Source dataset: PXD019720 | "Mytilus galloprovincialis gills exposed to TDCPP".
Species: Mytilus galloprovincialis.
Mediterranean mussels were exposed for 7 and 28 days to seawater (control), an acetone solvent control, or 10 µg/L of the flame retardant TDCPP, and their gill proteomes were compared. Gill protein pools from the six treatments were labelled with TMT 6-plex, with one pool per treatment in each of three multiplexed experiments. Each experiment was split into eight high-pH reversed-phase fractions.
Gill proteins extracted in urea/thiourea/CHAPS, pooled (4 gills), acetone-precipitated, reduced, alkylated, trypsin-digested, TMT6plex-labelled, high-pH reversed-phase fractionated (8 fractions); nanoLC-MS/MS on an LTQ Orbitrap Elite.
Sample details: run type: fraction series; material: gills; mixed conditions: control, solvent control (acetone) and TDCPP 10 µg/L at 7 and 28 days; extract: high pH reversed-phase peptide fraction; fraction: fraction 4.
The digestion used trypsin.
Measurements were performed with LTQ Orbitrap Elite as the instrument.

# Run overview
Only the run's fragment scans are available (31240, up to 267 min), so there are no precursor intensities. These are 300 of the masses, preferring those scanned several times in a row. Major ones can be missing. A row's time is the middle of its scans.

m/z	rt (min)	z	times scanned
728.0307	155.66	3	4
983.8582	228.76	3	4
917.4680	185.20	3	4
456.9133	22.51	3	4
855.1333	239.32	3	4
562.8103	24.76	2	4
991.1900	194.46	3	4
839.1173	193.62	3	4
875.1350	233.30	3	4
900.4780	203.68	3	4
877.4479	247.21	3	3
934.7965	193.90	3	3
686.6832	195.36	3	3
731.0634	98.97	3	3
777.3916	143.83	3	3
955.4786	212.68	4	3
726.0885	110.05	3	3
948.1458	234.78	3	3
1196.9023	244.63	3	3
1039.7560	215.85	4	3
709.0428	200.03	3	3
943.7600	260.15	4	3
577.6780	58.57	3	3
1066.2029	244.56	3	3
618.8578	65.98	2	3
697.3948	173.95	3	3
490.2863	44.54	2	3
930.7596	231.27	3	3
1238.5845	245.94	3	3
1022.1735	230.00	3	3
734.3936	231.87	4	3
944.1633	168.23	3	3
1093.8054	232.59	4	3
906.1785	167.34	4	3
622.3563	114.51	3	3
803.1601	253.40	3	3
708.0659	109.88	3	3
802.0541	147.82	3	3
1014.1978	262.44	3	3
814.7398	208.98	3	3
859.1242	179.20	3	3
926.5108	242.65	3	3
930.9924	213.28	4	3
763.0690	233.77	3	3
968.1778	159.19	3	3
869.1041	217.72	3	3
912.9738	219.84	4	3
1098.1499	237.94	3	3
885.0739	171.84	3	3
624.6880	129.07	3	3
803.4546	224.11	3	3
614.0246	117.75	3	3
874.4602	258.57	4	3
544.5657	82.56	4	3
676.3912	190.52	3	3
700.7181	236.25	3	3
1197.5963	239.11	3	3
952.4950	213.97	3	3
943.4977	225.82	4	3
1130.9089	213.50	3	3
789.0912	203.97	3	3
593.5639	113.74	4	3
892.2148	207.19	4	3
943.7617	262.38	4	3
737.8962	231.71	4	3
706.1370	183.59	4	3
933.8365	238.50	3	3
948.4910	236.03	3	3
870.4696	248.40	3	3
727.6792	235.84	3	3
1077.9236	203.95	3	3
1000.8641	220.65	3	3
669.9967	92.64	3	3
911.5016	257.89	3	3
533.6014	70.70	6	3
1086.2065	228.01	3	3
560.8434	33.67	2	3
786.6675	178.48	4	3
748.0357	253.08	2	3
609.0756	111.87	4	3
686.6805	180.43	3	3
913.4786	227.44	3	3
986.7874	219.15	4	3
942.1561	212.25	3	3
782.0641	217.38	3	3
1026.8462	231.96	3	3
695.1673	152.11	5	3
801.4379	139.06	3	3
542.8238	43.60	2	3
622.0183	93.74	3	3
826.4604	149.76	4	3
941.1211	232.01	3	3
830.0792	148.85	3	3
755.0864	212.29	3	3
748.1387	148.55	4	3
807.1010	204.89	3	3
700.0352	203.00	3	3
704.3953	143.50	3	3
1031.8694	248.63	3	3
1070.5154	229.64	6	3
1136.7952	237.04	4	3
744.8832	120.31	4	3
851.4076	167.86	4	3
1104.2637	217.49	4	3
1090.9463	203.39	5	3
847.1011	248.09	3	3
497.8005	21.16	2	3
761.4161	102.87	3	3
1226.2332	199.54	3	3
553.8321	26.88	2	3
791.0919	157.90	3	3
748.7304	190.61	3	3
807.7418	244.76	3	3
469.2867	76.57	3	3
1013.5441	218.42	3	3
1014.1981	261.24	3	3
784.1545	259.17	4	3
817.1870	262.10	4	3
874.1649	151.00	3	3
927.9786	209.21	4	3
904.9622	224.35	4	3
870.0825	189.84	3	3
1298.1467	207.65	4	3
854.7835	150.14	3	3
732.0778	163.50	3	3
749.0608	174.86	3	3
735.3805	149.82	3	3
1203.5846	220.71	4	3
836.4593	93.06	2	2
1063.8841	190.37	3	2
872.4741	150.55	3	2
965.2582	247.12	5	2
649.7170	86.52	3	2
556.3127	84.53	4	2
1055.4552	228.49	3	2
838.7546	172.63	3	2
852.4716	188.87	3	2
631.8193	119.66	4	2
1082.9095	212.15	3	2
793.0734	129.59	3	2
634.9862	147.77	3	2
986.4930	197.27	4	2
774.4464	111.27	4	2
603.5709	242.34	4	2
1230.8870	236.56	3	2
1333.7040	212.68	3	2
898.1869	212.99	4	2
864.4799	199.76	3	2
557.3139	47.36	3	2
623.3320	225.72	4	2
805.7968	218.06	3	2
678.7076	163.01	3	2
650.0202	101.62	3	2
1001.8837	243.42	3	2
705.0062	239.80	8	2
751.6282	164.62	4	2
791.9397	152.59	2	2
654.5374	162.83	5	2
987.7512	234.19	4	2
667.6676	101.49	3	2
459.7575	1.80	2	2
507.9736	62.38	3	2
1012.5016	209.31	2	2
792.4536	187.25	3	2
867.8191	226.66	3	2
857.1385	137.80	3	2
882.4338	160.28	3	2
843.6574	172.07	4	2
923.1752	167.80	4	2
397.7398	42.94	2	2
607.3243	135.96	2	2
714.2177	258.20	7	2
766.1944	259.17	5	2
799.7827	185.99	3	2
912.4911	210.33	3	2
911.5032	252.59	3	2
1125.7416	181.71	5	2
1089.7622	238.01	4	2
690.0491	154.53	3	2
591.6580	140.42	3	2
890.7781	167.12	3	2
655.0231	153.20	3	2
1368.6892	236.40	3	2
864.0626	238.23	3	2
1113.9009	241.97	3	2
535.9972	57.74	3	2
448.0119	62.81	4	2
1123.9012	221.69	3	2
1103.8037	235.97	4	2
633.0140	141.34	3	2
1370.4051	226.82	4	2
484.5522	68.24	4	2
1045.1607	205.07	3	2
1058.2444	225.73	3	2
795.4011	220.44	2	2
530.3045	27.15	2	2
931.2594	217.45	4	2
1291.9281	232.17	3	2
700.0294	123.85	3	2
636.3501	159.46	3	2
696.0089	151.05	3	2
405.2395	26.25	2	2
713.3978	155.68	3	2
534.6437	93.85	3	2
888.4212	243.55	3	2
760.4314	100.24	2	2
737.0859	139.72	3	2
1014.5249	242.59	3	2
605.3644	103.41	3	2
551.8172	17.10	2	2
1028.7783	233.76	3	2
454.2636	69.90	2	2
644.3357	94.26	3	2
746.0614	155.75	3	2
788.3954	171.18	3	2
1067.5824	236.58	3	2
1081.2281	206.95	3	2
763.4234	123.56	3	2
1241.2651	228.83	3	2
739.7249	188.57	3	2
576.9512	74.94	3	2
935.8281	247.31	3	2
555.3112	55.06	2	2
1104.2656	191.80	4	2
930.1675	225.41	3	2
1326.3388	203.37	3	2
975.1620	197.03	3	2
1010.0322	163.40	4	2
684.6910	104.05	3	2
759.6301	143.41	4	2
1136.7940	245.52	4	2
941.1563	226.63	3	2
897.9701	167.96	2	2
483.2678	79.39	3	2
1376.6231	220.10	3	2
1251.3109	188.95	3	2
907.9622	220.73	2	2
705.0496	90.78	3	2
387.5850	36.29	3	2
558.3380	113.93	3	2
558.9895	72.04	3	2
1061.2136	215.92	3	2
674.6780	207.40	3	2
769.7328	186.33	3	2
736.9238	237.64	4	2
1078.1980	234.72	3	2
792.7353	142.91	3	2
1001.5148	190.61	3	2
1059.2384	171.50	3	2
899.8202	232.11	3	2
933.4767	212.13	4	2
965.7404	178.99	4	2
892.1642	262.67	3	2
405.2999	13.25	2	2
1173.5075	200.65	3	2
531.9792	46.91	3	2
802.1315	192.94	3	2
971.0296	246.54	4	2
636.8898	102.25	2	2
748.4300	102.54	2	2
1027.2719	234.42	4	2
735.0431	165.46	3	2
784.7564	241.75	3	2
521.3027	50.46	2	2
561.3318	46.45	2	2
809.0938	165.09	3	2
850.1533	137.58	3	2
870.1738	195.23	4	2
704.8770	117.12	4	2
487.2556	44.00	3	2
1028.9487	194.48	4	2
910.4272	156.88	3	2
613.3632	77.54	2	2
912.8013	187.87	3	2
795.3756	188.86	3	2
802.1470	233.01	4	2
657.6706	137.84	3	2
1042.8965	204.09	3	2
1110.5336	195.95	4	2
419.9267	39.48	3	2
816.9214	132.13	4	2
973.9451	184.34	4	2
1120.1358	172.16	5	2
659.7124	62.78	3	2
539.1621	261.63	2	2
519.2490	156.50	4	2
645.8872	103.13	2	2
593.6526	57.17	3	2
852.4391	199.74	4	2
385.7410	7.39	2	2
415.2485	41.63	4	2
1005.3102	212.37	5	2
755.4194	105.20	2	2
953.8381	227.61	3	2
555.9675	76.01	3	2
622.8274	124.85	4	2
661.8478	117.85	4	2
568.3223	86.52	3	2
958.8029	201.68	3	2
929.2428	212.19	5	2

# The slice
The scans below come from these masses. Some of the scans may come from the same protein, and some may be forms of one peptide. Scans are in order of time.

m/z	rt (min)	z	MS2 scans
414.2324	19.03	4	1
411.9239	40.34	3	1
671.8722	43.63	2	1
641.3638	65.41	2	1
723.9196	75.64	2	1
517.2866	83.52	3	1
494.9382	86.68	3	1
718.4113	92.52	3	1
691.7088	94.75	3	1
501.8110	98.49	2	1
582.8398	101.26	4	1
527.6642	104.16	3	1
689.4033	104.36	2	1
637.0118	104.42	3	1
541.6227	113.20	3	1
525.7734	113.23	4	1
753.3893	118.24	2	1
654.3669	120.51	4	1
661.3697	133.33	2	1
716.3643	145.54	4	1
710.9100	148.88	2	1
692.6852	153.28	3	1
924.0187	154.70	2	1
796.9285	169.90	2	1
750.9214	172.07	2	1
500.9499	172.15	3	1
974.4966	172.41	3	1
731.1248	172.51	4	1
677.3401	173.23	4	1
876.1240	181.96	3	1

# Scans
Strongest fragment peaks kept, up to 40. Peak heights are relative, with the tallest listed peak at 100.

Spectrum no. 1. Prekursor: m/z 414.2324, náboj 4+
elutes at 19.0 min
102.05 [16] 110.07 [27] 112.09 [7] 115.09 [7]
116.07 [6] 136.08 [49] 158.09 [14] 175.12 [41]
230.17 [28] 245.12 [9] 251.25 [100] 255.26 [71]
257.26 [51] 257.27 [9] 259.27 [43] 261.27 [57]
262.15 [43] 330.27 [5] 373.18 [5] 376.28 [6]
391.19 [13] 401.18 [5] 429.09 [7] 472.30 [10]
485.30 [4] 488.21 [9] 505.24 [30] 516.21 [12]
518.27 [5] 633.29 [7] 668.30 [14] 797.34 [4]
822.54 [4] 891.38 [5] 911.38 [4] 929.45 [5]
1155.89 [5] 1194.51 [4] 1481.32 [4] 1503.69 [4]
Explained peaks:
102.05: imm. E
112.09: imm. R-NH3
136.08: imm. Y
158.09: y1-NH3
175.12: y1
230.17: cleaved tag
245.12: y2-NH3
262.15: y2
373.18: y3-H2O
391.19: y3
485.30: b4-NH3(2+)
488.21: y4-NH3
505.24: y4
668.30: y5
797.34: y6
911.38: y7
Peptide matches:
1. (tmt)-RK(tmt)NEYNESR | confident, 99%

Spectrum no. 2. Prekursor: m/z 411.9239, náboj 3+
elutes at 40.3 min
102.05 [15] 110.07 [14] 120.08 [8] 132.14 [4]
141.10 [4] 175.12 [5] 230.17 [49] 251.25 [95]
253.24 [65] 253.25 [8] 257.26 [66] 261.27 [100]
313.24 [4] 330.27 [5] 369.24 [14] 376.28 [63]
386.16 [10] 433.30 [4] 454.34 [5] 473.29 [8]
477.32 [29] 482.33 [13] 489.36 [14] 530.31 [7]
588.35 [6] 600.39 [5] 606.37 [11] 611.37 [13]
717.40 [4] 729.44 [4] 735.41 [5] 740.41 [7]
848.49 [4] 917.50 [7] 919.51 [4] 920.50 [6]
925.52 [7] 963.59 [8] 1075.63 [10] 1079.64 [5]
Explained peaks:
230.17: cleaved tag
376.28: y1
473.29: b2
489.36: y2
530.31: b3
600.39: y3-NH3
Peptide matches:
1. DK(tmt)GSQIK(tmt) | doubtful, 30%
2. DK(tmt)GSQLK(tmt) | doubtful, 30%
3. another sequence or form | tentative, 40%

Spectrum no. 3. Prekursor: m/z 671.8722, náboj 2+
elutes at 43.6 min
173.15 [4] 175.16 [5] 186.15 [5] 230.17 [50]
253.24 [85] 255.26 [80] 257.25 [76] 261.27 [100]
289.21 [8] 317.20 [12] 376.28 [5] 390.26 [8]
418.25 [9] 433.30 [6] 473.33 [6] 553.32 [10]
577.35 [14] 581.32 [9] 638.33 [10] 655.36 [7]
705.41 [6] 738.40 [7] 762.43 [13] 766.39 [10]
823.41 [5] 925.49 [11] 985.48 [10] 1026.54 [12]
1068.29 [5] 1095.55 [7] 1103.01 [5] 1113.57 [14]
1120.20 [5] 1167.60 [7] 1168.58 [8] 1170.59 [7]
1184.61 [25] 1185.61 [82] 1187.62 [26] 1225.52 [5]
Explained peaks:
230.17: cleaved tag
289.21: a1
317.20: b1
376.28: y1
390.26: a2
418.25: b2
433.30: y2
553.32: a3
577.35: y4
581.32: b3
638.33: b4
705.41: y5
738.40: a5
762.43: y6
766.39: b5
823.41: b6
925.49: y7
1026.54: y8
Peptide matches:
1. (tmt)-STYGQGSGK(tmt) | confident, 99%

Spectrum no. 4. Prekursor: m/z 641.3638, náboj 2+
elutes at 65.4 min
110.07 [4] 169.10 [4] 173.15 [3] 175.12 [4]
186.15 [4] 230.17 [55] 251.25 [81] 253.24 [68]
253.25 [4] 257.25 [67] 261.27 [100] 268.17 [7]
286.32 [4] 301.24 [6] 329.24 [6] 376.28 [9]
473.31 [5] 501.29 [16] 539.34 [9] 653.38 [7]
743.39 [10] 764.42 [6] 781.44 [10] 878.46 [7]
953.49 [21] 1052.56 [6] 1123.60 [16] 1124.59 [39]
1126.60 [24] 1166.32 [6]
Explained peaks:
230.17: cleaved tag
301.24: a1
329.24: b1
376.28: y1
501.29: b3
539.34: y2
653.38: y3
743.39: b5
764.42: y4-NH3
781.44: y4
878.46: y5-H2O
953.49: y6
Peptide matches:
1. (tmt)-VGDQNYK(tmt) | confident, 99%

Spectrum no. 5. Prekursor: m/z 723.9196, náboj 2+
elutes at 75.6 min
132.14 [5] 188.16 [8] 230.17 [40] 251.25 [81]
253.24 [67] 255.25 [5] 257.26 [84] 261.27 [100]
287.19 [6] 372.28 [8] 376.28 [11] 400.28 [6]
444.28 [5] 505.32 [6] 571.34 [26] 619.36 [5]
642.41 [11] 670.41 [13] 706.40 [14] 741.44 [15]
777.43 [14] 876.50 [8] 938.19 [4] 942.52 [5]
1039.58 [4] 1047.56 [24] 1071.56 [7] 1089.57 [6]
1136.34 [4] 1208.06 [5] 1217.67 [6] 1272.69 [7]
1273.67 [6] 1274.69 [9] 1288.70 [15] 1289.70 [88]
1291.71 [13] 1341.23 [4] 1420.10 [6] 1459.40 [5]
Explained peaks:
230.17: cleaved tag
287.19: b1
372.28: a2
376.28: y1
400.28: b2
505.32: y2
571.34: b4
619.36: y3
642.41: a5
670.41: b5
706.40: y4
741.44: b6
777.43: y5
876.50: y6
942.52: b8
1047.56: y8
1071.56: b9
Peptide matches:
1. (tmt)-GLGNVASNEK(tmt) | confident, 99%

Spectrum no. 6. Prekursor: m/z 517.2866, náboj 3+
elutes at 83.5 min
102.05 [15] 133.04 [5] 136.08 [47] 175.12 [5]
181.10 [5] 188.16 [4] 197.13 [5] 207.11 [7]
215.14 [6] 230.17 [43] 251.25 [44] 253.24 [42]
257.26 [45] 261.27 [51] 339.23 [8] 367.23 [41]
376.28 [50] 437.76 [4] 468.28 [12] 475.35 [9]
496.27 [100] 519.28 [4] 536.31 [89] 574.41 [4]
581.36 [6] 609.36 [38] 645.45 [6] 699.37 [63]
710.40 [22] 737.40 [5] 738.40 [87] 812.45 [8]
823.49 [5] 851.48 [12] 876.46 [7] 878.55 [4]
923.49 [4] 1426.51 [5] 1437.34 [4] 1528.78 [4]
Explained peaks:
102.05: imm. E
133.04: imm. C(cam)
136.08: imm. Y
230.17: cleaved tag
339.23: a1
367.23: b1
376.28: y1
468.28: a2
496.27: b2
519.28: y2-NH3
536.31: y2
581.36: a3
609.36: b3
699.37: y3
710.40: a4
738.40: b4
812.45: y4
823.49: a5
851.48: b5
923.49: y5-H2O
Peptide matches:
1. (tmt)-HEIEIYC(cam)K(tmt) | confident, 99%

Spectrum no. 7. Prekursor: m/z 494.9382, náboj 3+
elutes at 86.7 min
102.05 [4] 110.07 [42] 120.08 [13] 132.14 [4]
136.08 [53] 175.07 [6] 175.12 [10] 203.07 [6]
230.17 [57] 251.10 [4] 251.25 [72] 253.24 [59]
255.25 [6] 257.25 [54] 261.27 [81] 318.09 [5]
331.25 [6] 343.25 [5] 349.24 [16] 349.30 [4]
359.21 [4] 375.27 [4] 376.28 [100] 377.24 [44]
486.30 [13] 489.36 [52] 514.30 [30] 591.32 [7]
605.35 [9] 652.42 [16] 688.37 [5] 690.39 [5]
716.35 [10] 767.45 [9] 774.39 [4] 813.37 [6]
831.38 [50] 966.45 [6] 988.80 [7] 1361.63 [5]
Explained peaks:
110.07: imm. H
120.08: imm. F
136.08: imm. Y
175.07: internal SD-CO
203.07: internal SD
230.17: cleaved tag
318.09: internal SDD
349.24: a1
376.28: y1
377.24: b1
486.30: a2
489.36: y2
514.30: b2
652.42: y3
716.35: b4
767.45: y4
813.37: b5-H2O
831.38: b5
Peptide matches:
1. (tmt)-FHSDDYIK(tmt) | confident, 99%

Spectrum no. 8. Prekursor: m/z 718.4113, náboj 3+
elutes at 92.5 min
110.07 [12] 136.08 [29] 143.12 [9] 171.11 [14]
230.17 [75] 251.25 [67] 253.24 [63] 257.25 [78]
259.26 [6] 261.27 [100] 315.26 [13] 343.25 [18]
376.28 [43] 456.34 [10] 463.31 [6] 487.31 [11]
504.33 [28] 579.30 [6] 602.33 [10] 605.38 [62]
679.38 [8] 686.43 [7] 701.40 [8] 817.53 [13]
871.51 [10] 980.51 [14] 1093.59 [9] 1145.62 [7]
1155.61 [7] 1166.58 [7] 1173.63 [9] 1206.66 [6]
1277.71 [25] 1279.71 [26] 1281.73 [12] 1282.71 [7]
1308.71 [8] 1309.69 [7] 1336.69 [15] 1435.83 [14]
Explained peaks:
136.08: imm. Y
143.12: a2
171.11: b2
230.17: cleaved tag
376.28: y1
487.31: y2-NH3
504.33: y2
602.33: internal EK(tmt)D
605.38: y3
701.40: internal VEK(tmt)D
817.53: y5
871.51: b6
1155.61: b10-H2O
1173.63: b10
1282.71: y10
1336.69: b11
Peptide matches:
1. VAVEK(tmt)DTGGSYVITQK(tmt) | fairly confident, 90%

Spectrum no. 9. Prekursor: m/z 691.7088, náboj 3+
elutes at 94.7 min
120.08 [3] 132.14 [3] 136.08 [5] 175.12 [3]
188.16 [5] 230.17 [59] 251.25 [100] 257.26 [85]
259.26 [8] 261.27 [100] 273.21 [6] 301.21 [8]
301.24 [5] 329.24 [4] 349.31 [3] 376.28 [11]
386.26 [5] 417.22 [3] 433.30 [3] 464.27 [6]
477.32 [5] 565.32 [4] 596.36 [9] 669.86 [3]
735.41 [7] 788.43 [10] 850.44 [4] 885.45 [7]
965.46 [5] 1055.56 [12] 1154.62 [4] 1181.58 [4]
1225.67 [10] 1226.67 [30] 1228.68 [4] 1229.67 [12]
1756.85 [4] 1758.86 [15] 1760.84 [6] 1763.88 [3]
Explained peaks:
136.08: imm. Y
230.17: cleaved tag
273.21: a1
301.21: b1
376.28: y1
464.27: b2
477.32: y2
565.32: b3
669.86: b7(2+)
735.41: y4
850.44: y5
965.46: y6
Peptide matches:
1. (tmt)-AYTWK(tmt)DDEETK(tmt) | fairly confident, 90%

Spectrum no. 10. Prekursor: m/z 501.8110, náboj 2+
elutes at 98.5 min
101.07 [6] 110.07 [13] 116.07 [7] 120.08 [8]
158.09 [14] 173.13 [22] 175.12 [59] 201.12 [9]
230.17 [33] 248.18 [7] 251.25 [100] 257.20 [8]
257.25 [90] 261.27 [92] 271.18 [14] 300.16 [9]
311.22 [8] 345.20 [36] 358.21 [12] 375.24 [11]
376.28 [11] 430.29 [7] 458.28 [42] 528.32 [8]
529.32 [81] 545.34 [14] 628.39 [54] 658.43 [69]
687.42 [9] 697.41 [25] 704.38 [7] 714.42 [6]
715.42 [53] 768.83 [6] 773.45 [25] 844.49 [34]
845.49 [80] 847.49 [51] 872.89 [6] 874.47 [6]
Explained peaks:
158.09: y1-NH3
173.13: internal SL-CO
175.12: y1
201.12: internal SL
230.17: cleaved tag
271.18: y2-NH3
345.20: b1
358.21: y3-NH3
375.24: y3
430.29: a2
458.28: b2
528.32: y5-NH3
529.32: b3
545.34: y5
628.39: b4
658.43: y6
687.42: a5
697.41: b5-H2O
715.42: b5
Peptide matches:
1. (tmt)-DLAVSLR | fairly confident, 90%

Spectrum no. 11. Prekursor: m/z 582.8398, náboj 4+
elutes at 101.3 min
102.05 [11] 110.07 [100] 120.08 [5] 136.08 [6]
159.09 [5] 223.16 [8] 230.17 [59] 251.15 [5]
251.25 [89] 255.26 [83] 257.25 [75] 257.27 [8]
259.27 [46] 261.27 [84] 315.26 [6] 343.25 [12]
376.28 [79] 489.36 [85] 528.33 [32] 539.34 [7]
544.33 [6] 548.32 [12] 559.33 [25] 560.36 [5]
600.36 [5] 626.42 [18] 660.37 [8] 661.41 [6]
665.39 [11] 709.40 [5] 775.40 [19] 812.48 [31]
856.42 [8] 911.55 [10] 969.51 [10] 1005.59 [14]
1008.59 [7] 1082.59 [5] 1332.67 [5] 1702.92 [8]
Explained peaks:
102.05: imm. E
110.07: imm. H
230.17: cleaved tag
315.26: a1
343.25: b1
376.28: y1
489.36: y2
544.33: internal GK(tmt)E
559.33: b3
626.42: y3
660.37: b4
709.40: b9(2+)
775.40: b5
812.48: y5
911.55: y6
1702.92: b12
Peptide matches:
1. (tmt)-ITDTDGK(tmt)EVVGEHLK(tmt) | confident, 99%

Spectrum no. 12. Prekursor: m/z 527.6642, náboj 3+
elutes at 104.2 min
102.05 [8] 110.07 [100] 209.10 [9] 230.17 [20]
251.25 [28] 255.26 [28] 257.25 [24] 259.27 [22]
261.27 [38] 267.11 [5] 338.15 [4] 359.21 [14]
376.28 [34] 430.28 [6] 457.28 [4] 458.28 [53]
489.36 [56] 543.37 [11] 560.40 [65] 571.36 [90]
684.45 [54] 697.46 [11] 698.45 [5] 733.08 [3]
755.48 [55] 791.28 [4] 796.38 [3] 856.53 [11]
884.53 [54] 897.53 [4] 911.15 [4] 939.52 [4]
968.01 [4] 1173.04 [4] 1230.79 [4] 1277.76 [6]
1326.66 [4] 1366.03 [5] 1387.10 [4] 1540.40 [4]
Explained peaks:
102.05: imm. E
110.07: imm. H
209.10: internal HA
230.17: cleaved tag
267.11: internal EH
338.15: internal AEH
359.21: b1
376.28: y1
430.28: a2
458.28: b2
489.36: y2
543.37: a3
560.40: y3
571.36: b3
684.45: b4
697.46: y4
755.48: b5
884.53: b6
897.53: y6
Peptide matches:
1. (tmt)-EVIIAEHALK(tmt) | confident, 99%

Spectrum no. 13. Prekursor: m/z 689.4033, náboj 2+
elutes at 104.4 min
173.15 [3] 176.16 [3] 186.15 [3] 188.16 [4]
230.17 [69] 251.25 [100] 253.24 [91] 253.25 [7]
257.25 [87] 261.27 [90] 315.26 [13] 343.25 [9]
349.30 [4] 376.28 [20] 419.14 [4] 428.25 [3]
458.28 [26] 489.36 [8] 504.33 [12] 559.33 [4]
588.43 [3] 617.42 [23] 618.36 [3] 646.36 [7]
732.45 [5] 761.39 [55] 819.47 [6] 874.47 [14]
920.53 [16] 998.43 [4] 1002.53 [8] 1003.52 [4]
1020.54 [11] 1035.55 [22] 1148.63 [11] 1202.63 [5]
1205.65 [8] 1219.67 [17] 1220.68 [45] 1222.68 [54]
Explained peaks:
230.17: cleaved tag
315.26: a1
343.25: b1
376.28: y1
419.14: internal DTSD
458.28: b2
504.33: y2
559.33: b3
617.42: y3
618.36: a4
646.36: b4
732.45: y4
761.39: b5
819.47: y5
874.47: b6
920.53: y6
1002.53: b7
1035.55: y7
Peptide matches:
1. (tmt)-IDTSDLQK(tmt) | confident, 99%

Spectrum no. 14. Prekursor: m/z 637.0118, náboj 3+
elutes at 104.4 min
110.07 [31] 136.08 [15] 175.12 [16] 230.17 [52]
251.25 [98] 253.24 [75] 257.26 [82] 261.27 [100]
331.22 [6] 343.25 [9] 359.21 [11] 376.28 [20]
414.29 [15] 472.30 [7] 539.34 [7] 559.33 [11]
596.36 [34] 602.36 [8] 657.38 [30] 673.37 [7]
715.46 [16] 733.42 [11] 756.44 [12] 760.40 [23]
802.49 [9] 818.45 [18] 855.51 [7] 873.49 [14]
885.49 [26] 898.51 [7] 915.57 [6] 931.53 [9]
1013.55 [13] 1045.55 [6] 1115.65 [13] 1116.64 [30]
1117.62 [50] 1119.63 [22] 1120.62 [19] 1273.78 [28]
Explained peaks:
110.07: imm. H
136.08: imm. Y
230.17: cleaved tag
376.28: y1
414.29: b2
539.34: y2
596.36: y3
657.38: b4
733.42: y4
885.49: b6
1013.55: b7
Peptide matches:
1. (tmt)-AIQDIDQYHGYK(tmt) | confident, 98%

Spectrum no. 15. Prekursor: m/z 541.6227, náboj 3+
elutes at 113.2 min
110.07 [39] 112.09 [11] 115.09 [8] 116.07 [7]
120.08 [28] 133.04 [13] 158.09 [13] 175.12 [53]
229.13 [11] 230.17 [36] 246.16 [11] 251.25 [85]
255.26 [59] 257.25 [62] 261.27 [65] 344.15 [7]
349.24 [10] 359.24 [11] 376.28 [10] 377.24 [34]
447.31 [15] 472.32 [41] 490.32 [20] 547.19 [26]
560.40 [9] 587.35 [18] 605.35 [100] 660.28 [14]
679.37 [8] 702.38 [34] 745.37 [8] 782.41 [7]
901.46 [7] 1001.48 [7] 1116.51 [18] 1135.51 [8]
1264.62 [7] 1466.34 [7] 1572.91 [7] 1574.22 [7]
Explained peaks:
112.09: imm. R-NH3
120.08: imm. F
133.04: imm. C(cam)
158.09: y1-NH3
175.12: y1
229.13: y2-NH3
230.17: cleaved tag
246.16: y2
344.15: internal DDL
349.24: a1
359.24: y3
377.24: b1
472.32: y4
490.32: b2
547.19: internal DC(cam)RD
587.35: y5
605.35: b3
702.38: y6
1001.48: y8-NH3
1116.51: y9-NH3
1264.62: b8
Peptide matches:
1. (tmt)-FIDC(cam)RDDLIAR | confident, 99%

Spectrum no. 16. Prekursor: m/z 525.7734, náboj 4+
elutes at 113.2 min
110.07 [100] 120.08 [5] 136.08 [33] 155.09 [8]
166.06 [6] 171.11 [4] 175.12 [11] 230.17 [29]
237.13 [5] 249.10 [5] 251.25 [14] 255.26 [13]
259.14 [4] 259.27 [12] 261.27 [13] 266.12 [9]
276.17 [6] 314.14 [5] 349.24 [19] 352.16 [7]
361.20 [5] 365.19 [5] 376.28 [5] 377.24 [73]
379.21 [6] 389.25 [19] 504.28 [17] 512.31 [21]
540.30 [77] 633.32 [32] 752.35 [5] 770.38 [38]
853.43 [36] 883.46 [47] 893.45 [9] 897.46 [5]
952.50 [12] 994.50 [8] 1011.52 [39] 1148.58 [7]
Explained peaks:
110.07: imm. H
120.08: imm. F
136.08: imm. Y
175.12: y1
230.17: cleaved tag
237.13: internal VH
259.14: y2-NH3
266.12: internal HQ
276.17: y2
314.14: internal PTD
349.24: a1
352.16: internal DVH
365.19: internal VHQ
377.24: b1
379.21: internal HQL
389.25: y3
504.28: y4
512.31: a2
540.30: b2
633.32: y5
770.38: y6
853.43: b5
883.46: y7
952.50: b6
994.50: y8-NH3
1011.52: y8
1148.58: y9
Peptide matches:
1. (tmt)-FYPTDVHQLHEDLTR | confident, 99%

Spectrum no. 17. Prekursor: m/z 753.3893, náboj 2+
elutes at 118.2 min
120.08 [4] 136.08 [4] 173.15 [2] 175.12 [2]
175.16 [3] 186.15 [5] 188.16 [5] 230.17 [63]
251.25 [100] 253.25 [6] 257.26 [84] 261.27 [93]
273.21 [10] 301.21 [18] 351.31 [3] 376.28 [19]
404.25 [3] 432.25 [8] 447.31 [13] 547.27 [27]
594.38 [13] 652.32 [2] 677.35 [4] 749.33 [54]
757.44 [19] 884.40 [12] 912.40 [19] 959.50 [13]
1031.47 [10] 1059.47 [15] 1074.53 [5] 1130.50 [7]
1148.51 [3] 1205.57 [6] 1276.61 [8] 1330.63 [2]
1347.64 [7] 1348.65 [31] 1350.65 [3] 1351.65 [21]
Explained peaks:
120.08: imm. F
136.08: imm. Y
230.17: cleaved tag
273.21: a1
301.21: b1
376.28: y1
404.25: a2
432.25: b2
447.31: y2
547.27: b3
594.38: y3
749.33: b5
757.44: y4
884.40: a6
912.40: b6
959.50: y6
1031.47: a7
1059.47: b7
1074.53: y7
1130.50: b8
1205.57: y8
Peptide matches:
1. (tmt)-AMDSDYFAK(tmt) | confident, 99%

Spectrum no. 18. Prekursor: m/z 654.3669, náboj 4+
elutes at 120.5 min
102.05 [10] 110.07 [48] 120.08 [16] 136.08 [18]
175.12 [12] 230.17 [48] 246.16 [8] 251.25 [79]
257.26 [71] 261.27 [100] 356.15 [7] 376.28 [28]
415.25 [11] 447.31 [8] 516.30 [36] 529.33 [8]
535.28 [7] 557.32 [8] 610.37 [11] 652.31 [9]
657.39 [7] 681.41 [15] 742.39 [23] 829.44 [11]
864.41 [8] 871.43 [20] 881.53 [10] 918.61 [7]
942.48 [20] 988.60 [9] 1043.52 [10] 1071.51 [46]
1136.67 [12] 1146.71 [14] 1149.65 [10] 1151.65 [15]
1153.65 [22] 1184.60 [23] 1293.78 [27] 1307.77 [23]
Explained peaks:
102.05: imm. E
110.07: imm. H
120.08: imm. F
230.17: cleaved tag
356.15: internal PEE
376.28: y1
415.25: b2
516.30: b3
742.39: b5
871.43: b6
918.61: y4
942.48: b7
1043.52: a8
1071.51: b8
1146.71: y6
1184.60: b9
1293.78: y7
Peptide matches:
1. (tmt)-GQTPEEAELHFLDNAK(tmt)K(tmt) | confident, 99%

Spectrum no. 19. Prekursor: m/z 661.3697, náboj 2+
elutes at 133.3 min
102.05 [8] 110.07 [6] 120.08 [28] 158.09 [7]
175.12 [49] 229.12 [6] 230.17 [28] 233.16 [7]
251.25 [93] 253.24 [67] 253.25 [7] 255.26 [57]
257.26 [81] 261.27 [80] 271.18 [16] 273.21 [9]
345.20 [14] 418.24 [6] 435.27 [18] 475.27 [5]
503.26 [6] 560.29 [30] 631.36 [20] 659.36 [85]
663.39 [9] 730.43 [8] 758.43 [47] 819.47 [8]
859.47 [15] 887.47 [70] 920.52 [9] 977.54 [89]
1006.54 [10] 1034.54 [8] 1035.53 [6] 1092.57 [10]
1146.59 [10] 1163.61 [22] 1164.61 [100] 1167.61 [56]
Explained peaks:
102.05: imm. E
120.08: imm. F
158.09: y1-NH3
175.12: y1
229.12: internal VE
230.17: cleaved tag
271.18: y2-NH3
345.20: b1
418.24: y3-NH3
435.27: y3
475.27: a3
503.26: b3
560.29: b4
631.36: a5
659.36: b5
663.39: y5
730.43: a6
758.43: b6
819.47: y7
859.47: a7
887.47: b7
920.52: y8
977.54: y9
1006.54: a8
1034.54: b8
Peptide matches:
1. (tmt)-DGTGVVEFLR | confident, 99%

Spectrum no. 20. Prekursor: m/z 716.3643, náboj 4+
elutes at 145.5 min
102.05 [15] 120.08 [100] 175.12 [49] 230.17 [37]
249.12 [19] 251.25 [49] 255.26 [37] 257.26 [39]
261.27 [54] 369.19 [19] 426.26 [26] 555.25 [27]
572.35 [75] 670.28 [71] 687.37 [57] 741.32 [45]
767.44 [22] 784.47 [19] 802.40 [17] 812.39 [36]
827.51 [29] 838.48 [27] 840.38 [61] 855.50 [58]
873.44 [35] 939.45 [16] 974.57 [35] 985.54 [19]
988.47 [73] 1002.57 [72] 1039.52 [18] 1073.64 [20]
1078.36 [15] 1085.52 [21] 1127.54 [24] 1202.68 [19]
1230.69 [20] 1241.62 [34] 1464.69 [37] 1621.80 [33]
Explained peaks:
102.05: imm. E
120.08: imm. F
175.12: y1
230.17: cleaved tag
369.19: internal DPR
426.26: b2-NH3
555.25: internal PRDAD
572.35: y5
670.28: internal PRDADD
687.37: y6
767.44: b5-NH3
784.47: b5
802.40: y7
827.51: a6
838.48: b6-NH3
855.50: b6
873.44: y8
985.54: b7-NH3
988.47: y9
1002.57: b7
1127.54: y10-NH3
1230.69: b9
1241.62: y11
Peptide matches:
1. (tmt)-RGPPFAFVEFEDPRDADDAVVQR | confident, 99%

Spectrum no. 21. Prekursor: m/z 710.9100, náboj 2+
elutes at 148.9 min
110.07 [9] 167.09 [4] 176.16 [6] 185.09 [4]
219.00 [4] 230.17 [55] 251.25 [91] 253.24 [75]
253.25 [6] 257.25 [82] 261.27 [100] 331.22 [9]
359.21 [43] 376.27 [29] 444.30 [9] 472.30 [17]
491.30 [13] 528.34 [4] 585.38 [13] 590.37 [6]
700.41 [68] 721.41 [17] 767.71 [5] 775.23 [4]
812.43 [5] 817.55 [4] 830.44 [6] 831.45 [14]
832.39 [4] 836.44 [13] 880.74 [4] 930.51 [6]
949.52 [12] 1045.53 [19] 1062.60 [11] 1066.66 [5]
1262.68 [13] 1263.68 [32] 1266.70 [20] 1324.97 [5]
Explained peaks:
230.17: cleaved tag
331.22: a1
359.21: b1
376.27: y1
444.30: a2
472.30: b2
491.30: y2
585.38: b3
590.37: y3
700.41: b4
721.41: y4
831.45: b5
836.44: y5
930.51: b6
949.52: y6
1045.53: b7
1062.60: y7
Peptide matches:
1. (tmt)-EIIDMVDK(tmt) | confident, 99%

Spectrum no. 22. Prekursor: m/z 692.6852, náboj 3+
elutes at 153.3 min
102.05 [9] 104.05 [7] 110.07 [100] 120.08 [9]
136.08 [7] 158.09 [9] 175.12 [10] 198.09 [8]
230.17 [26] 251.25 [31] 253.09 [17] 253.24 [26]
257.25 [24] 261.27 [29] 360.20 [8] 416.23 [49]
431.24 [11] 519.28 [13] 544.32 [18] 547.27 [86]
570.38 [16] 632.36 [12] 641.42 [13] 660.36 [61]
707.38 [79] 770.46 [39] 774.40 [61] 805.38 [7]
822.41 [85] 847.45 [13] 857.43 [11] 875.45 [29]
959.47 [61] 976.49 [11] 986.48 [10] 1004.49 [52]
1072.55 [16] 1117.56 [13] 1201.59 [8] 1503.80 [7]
Explained peaks:
102.05: imm. E
104.05: imm. M
110.07: imm. H
136.08: imm. Y
158.09: y1-NH3
175.12: y1
230.17: cleaved tag
253.09: internal HD
360.20: y3
416.23: b2
431.24: y4
519.28: a3
544.32: y5
547.27: b3
632.36: a4
660.36: b4
707.38: y6
774.40: b5
805.38: y7-NH3
822.41: y7
847.45: a6
857.43: b6-H2O
875.45: b6
959.47: y8
976.49: a7
986.48: b7-H2O
1004.49: b7
1072.55: y9
1117.56: b8
1201.59: y10
Peptide matches:
1. (tmt)-ADMINTELHDYLAQGR | confident, 99%

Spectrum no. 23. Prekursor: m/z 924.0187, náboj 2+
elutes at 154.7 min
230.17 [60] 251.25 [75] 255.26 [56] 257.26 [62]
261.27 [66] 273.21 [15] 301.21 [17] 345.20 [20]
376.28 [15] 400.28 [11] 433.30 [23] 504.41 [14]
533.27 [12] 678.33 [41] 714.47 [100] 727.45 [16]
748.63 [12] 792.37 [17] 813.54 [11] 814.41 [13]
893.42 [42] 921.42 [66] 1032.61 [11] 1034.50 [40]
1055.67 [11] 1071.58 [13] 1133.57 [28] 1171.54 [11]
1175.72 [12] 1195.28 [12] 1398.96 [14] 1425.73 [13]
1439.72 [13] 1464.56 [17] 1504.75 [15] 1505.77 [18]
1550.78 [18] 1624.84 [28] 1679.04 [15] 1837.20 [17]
Explained peaks:
230.17: cleaved tag
345.20: b1
376.28: y1
433.30: y2
678.33: b4
714.47: y5
792.37: b5
813.54: y6
893.42: a6
921.42: b6
1034.50: b7
1055.67: y8
1133.57: b8
Peptide matches:
1. (tmt)-DFADNELVPIAGK(tmt) | confident, 99%

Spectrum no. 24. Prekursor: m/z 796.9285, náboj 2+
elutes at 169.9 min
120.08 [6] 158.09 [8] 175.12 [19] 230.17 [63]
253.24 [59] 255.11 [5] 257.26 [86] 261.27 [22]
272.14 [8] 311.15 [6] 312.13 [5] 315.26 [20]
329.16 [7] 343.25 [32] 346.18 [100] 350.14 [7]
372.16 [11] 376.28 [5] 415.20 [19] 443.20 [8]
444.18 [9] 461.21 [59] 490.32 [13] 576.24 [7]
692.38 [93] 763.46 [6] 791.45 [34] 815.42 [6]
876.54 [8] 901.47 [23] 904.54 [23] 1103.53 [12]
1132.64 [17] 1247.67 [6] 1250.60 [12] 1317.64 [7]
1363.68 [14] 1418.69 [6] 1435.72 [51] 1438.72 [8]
Explained peaks:
120.08: imm. F
158.09: y1-NH3
175.12: y1
230.17: cleaved tag
272.14: y2-NH3
315.26: a1
329.16: y3-NH3
343.25: b1
346.18: y3
350.14: internal FSD
443.20: y4-H2O
444.18: y4-NH3
461.21: y4
490.32: b2
576.24: y5
692.38: b4
763.46: a5
791.45: b5
876.54: a6
901.47: y8
904.54: b6
1103.53: y10
1132.64: b8
1247.67: b9
1250.60: y11
Peptide matches:
1. (tmt)-LFSDVLIDN(deam)GNR | confident, 99%

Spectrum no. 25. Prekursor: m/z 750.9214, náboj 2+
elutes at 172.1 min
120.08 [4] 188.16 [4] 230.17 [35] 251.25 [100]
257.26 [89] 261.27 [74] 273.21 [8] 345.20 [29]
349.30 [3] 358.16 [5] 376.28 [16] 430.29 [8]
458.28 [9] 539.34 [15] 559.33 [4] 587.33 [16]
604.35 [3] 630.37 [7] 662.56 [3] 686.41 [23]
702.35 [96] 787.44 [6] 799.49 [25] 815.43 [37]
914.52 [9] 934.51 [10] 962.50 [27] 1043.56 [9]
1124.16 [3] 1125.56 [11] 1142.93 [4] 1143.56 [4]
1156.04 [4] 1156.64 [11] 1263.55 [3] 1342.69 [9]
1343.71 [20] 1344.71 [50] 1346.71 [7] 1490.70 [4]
Explained peaks:
120.08: imm. F
230.17: cleaved tag
345.20: b1
358.16: internal IED
376.28: y1
430.29: a2
458.28: b2
539.34: y2
559.33: a3
587.33: b3
686.41: y3
702.35: b4
787.44: a5
799.49: y4
815.43: b5
914.52: y5
934.51: a6
962.50: b6
1043.56: y6
1125.56: b7
1156.64: y7
Peptide matches:
1. (tmt)-DIEDLFYK(tmt) | confident, 99%

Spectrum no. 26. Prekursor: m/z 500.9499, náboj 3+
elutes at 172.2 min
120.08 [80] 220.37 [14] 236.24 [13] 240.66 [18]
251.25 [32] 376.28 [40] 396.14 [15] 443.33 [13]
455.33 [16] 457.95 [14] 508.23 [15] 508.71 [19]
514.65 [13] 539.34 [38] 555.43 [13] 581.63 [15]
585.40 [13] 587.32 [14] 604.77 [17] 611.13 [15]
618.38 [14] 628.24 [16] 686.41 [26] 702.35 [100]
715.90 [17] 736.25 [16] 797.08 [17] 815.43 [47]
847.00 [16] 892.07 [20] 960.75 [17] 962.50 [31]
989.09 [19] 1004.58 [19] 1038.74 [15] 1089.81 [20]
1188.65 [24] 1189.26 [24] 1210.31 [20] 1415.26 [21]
The same neutral mass as scan 25, in a different charge state and at about the same time. Recurring here: scan 25's b3, b4, b5, b6, y1, y2 and y3.
Explained peaks:
120.08: imm. F
376.28: y1
539.34: y2
587.32: b3
686.41: y3
702.35: b4
815.43: b5
962.50: b6
Peptide matches:
1. (tmt)-DIEDLFYK(tmt) | fairly confident, 95%

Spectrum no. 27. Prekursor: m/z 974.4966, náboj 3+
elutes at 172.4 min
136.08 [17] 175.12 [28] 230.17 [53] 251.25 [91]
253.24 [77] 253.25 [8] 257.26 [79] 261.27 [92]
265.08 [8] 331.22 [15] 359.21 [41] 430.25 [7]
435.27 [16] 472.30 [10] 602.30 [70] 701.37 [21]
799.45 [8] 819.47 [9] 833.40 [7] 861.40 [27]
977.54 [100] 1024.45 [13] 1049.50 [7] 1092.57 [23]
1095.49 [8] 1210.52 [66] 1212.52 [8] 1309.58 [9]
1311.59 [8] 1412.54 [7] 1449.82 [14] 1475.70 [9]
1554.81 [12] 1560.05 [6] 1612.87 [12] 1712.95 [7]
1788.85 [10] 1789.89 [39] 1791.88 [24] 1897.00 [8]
Relative to scan 19, the neutral mass is about 1599.74 Da heavier. Shared peaks include scan 19's y1, y3, y7 and y9.
Explained peaks:
136.08: imm. Y
175.12: y1
230.17: cleaved tag
331.22: a1
359.21: b1
430.25: b2
435.27: y3
602.30: b4
701.37: b5
819.47: y7
833.40: a6
861.40: b6
977.54: y9
1024.45: b7
1092.57: y10
1095.49: b8
1210.52: b9
1309.58: b10
1449.82: y11
1612.87: y12
Peptide matches:
1. (tmt)-EAGDVC(cam)YADVYK(tmt)DGTGVVEFLR | confident, 99%

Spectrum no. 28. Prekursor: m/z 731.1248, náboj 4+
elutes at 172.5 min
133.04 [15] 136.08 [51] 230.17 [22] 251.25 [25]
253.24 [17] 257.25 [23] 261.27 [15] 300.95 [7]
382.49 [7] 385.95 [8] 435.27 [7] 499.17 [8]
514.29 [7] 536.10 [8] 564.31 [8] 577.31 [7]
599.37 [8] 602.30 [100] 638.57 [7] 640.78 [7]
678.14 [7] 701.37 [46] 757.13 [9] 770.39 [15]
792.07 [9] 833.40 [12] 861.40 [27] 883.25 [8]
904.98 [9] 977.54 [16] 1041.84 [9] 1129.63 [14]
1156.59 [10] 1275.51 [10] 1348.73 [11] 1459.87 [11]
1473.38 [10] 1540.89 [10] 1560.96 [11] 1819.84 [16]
The same neutral mass as scan 27, at another charge and at about the same time. The peaks in common include scan 27's b4, b5, b6, y3 and y9.
Explained peaks:
133.04: imm. C(cam)
136.08: imm. Y
230.17: cleaved tag
435.27: y3
564.31: y4
602.30: b4
701.37: b5
833.40: a6
861.40: b6
904.98: y14-H2O(2+)
977.54: y9
Peptide matches:
1. (tmt)-EAGDVC(cam)YADVYK(tmt)DGTGVVEFLR | fairly confident, 90%

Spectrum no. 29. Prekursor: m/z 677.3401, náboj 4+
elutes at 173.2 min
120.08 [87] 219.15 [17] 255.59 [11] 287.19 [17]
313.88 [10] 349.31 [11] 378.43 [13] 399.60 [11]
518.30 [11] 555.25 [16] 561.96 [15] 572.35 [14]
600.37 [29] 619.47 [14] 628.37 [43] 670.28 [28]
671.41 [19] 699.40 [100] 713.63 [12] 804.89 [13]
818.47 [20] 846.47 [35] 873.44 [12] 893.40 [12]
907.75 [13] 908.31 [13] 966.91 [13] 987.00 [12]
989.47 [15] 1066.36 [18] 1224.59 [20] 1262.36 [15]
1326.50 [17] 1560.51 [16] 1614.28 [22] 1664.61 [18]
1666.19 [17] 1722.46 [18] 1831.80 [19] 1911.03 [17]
Relative to scan 20, the neutral mass is about 156.10 Da lighter. The peaks in common include that scan's y5 and y8. Moved by the same mass: scan 20's b5 to 628.37 (b4 here), b6 to 699.40 (b5 here), b7 to 846.47 (b6 here).
Explained peaks:
120.08: imm. F
287.19: b1
555.25: internal PRDAD
572.35: y5
600.37: a4
628.37: b4
670.28: internal PRDADD
671.41: a5
699.40: b5
818.47: a6
846.47: b6
873.44: y8
1224.59: y11-NH3
Peptide matches:
1. (tmt)-GPPFAFVEFEDPRDADDAVVQR | fairly confident, 90%

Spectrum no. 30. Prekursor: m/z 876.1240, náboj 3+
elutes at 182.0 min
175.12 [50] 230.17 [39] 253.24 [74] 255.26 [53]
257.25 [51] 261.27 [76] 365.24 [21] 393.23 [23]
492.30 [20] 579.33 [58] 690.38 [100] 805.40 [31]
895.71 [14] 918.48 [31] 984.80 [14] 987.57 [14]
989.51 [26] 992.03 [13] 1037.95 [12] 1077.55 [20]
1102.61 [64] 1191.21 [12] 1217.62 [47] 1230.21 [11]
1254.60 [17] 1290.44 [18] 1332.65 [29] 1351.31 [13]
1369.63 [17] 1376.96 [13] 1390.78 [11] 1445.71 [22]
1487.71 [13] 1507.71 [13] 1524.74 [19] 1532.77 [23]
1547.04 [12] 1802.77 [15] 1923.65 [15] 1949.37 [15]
Explained peaks:
175.12: y1
230.17: cleaved tag
365.24: a1
393.23: b1
492.30: b2
579.33: b3
690.38: y6
805.40: y7
918.48: y8
989.51: y9
1077.55: b7-NH3
1102.61: y10
1217.62: y11
1332.65: y12
1507.71: b11-NH3
1524.74: b11
1532.77: y14
Peptide matches:
1. (tmt)-YVSPFRDSLDDLALDTTLAER | confident, 99%

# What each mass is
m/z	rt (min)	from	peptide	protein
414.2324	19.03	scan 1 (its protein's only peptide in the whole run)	(tmt)-RK(tmt)NEYNESR	Spermatogenesis-associated protein 1 C-terminal domain-containing protein (A0A8B6E8T9) (rests on one peptide)
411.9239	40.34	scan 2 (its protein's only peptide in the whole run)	DK(tmt)GSQIK(tmt) (only a guess)	Acid ceramidase (A0A8B6D4D9), if the peptide is right (rests on one peptide)
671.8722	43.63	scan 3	(tmt)-STYGQGSGK(tmt)	Pericentriolar material 1 protein (A0A8B6DK06)
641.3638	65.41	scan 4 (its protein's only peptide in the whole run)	(tmt)-VGDQNYK(tmt)	Kelch-like protein 9/13 (A0A8B6FLZ2) (rests on one peptide)
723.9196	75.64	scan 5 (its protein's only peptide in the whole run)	(tmt)-GLGNVASNEK(tmt)	Maestro heat-like repeat-containing protein family member 1 (A0A8B6GHN6) (rests on one peptide)
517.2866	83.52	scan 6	(tmt)-HEIEIYC(cam)K(tmt)	Cysteine and glycine-rich protein (A0A8B6HEV7)
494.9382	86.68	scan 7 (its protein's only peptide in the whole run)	(tmt)-FHSDDYIK(tmt)	Histone deacetylase (A0A8B6CG13) (rests on one peptide)
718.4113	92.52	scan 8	VAVEK(tmt)DTGGSYVITQK(tmt)	Dyp-type peroxidase C-terminal domain-containing protein (A0A8B6GYJ9)
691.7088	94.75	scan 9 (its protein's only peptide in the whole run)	(tmt)-AYTWK(tmt)DDEETK(tmt)	Peroxisomal trans-2-enoyl-CoA reductase (A0A8B6DQA6) (rests on one peptide)
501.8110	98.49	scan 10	(tmt)-DLAVSLR	WD repeat-containing protein 35 (A0A8B6BT49)
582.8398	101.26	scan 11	(tmt)-ITDTDGK(tmt)EVVGEHLK(tmt)	WD repeat-containing protein 35 (A0A8B6BT49)
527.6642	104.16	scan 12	(tmt)-EVIIAEHALK(tmt)	TNF receptor-associated factor 2 (A0A8B6E7Q3)
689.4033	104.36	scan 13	(tmt)-IDTSDLQK(tmt)	Secretory carrier-associated membrane protein (A0A8B6C9U9)
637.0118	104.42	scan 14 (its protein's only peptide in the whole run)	(tmt)-AIQDIDQYHGYK(tmt)	Collagen, type VI, alpha (A0A8B6CUT0) (rests on one peptide)
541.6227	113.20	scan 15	(tmt)-FIDC(cam)RDDLIAR	Lysophosphatidic acid phosphatase type 6 (A0A8B6HA94)
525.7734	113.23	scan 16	(tmt)-FYPTDVHQLHEDLTR	Erythrocyte membrane protein band 4.1 (A0A8B6ENJ2)
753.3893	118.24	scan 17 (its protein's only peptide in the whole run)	(tmt)-AMDSDYFAK(tmt)	acetyl-CoA C-acyltransferase (A0A8B6C1E9) (rests on one peptide)
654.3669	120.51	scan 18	(tmt)-GQTPEEAELHFLDNAK(tmt)K(tmt)	Erythrocyte membrane protein band 4.1 (A0A8B6ENJ2)
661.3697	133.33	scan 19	(tmt)-DGTGVVEFLR	Splicing factor, arginine/serine-rich 1/9 (A0A8B6C5Q8)
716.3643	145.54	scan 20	(tmt)-RGPPFAFVEFEDPRDADDAVVQR	Splicing factor, arginine/serine-rich 1/9 (A0A8B6C5Q8)
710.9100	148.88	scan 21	(tmt)-EIIDMVDK(tmt)	Lysophosphatidic acid phosphatase type 6 (A0A8B6HA94)
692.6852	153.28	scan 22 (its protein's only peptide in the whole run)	(tmt)-ADMINTELHDYLAQGR	Glutathione S-transferase (A0A8B6CJJ3) (rests on one peptide)
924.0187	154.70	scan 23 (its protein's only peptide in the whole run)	(tmt)-DFADNELVPIAGK(tmt)	Short-chain specific acyl-CoA dehydrogenase, mitochondrial (A0A8B6E2Q4) (rests on one peptide)
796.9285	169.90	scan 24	(tmt)-LFSDVLIDN(deam)GNR	protein-glutamine gamma-glutamyltransferase (A0A3L5TTZ8)
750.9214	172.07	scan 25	(tmt)-DIEDLFYK(tmt)	Splicing factor, arginine/serine-rich 1/9 (A0A8B6C5Q8)
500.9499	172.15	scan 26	(tmt)-DIEDLFYK(tmt)	Splicing factor, arginine/serine-rich 1/9 (A0A8B6C5Q8)
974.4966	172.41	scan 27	(tmt)-EAGDVC(cam)YADVYK(tmt)DGTGVVEFLR	Splicing factor, arginine/serine-rich 1/9 (A0A8B6C5Q8)
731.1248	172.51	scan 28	(tmt)-EAGDVC(cam)YADVYK(tmt)DGTGVVEFLR	Splicing factor, arginine/serine-rich 1/9 (A0A8B6C5Q8)
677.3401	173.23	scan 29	(tmt)-GPPFAFVEFEDPRDADDAVVQR	Splicing factor, arginine/serine-rich 1/9 (A0A8B6C5Q8)
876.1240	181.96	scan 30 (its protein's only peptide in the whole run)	(tmt)-YVSPFRDSLDDLALDTTLAER	Uncharacterized protein (A0A8B6GH77) (rests on one peptide)

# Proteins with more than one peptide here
- Scans 10 and 11: 2 peptides of WD repeat-containing protein 35 (MGAL_10B057887, A0A8B6BT49). These scans cover residues 571-585 and 763-769 of its 1188 residues.
- Scans 15 and 21: 2 peptides of Lysophosphatidic acid phosphatase type 6 (MGAL_10B025704, A0A8B6HA94). These scans cover residues 178-188 and 202-209 of its 478 residues.
- Scans 16 and 18: 2 peptides of Erythrocyte membrane protein band 4.1 (MGAL_10B051816, A0A8B6ENJ2). These scans cover residues 102-116 and 192-208 of its 659 residues.
- Scans 19, 20, 25, 26, 27, 28 and 29: 5 peptides of Splicing factor, arginine/serine-rich 1/9 (MGAL_10B015778, A0A8B6C5Q8). These scans cover residues 61-68, 81-103 and 203-224 of its 292 residues.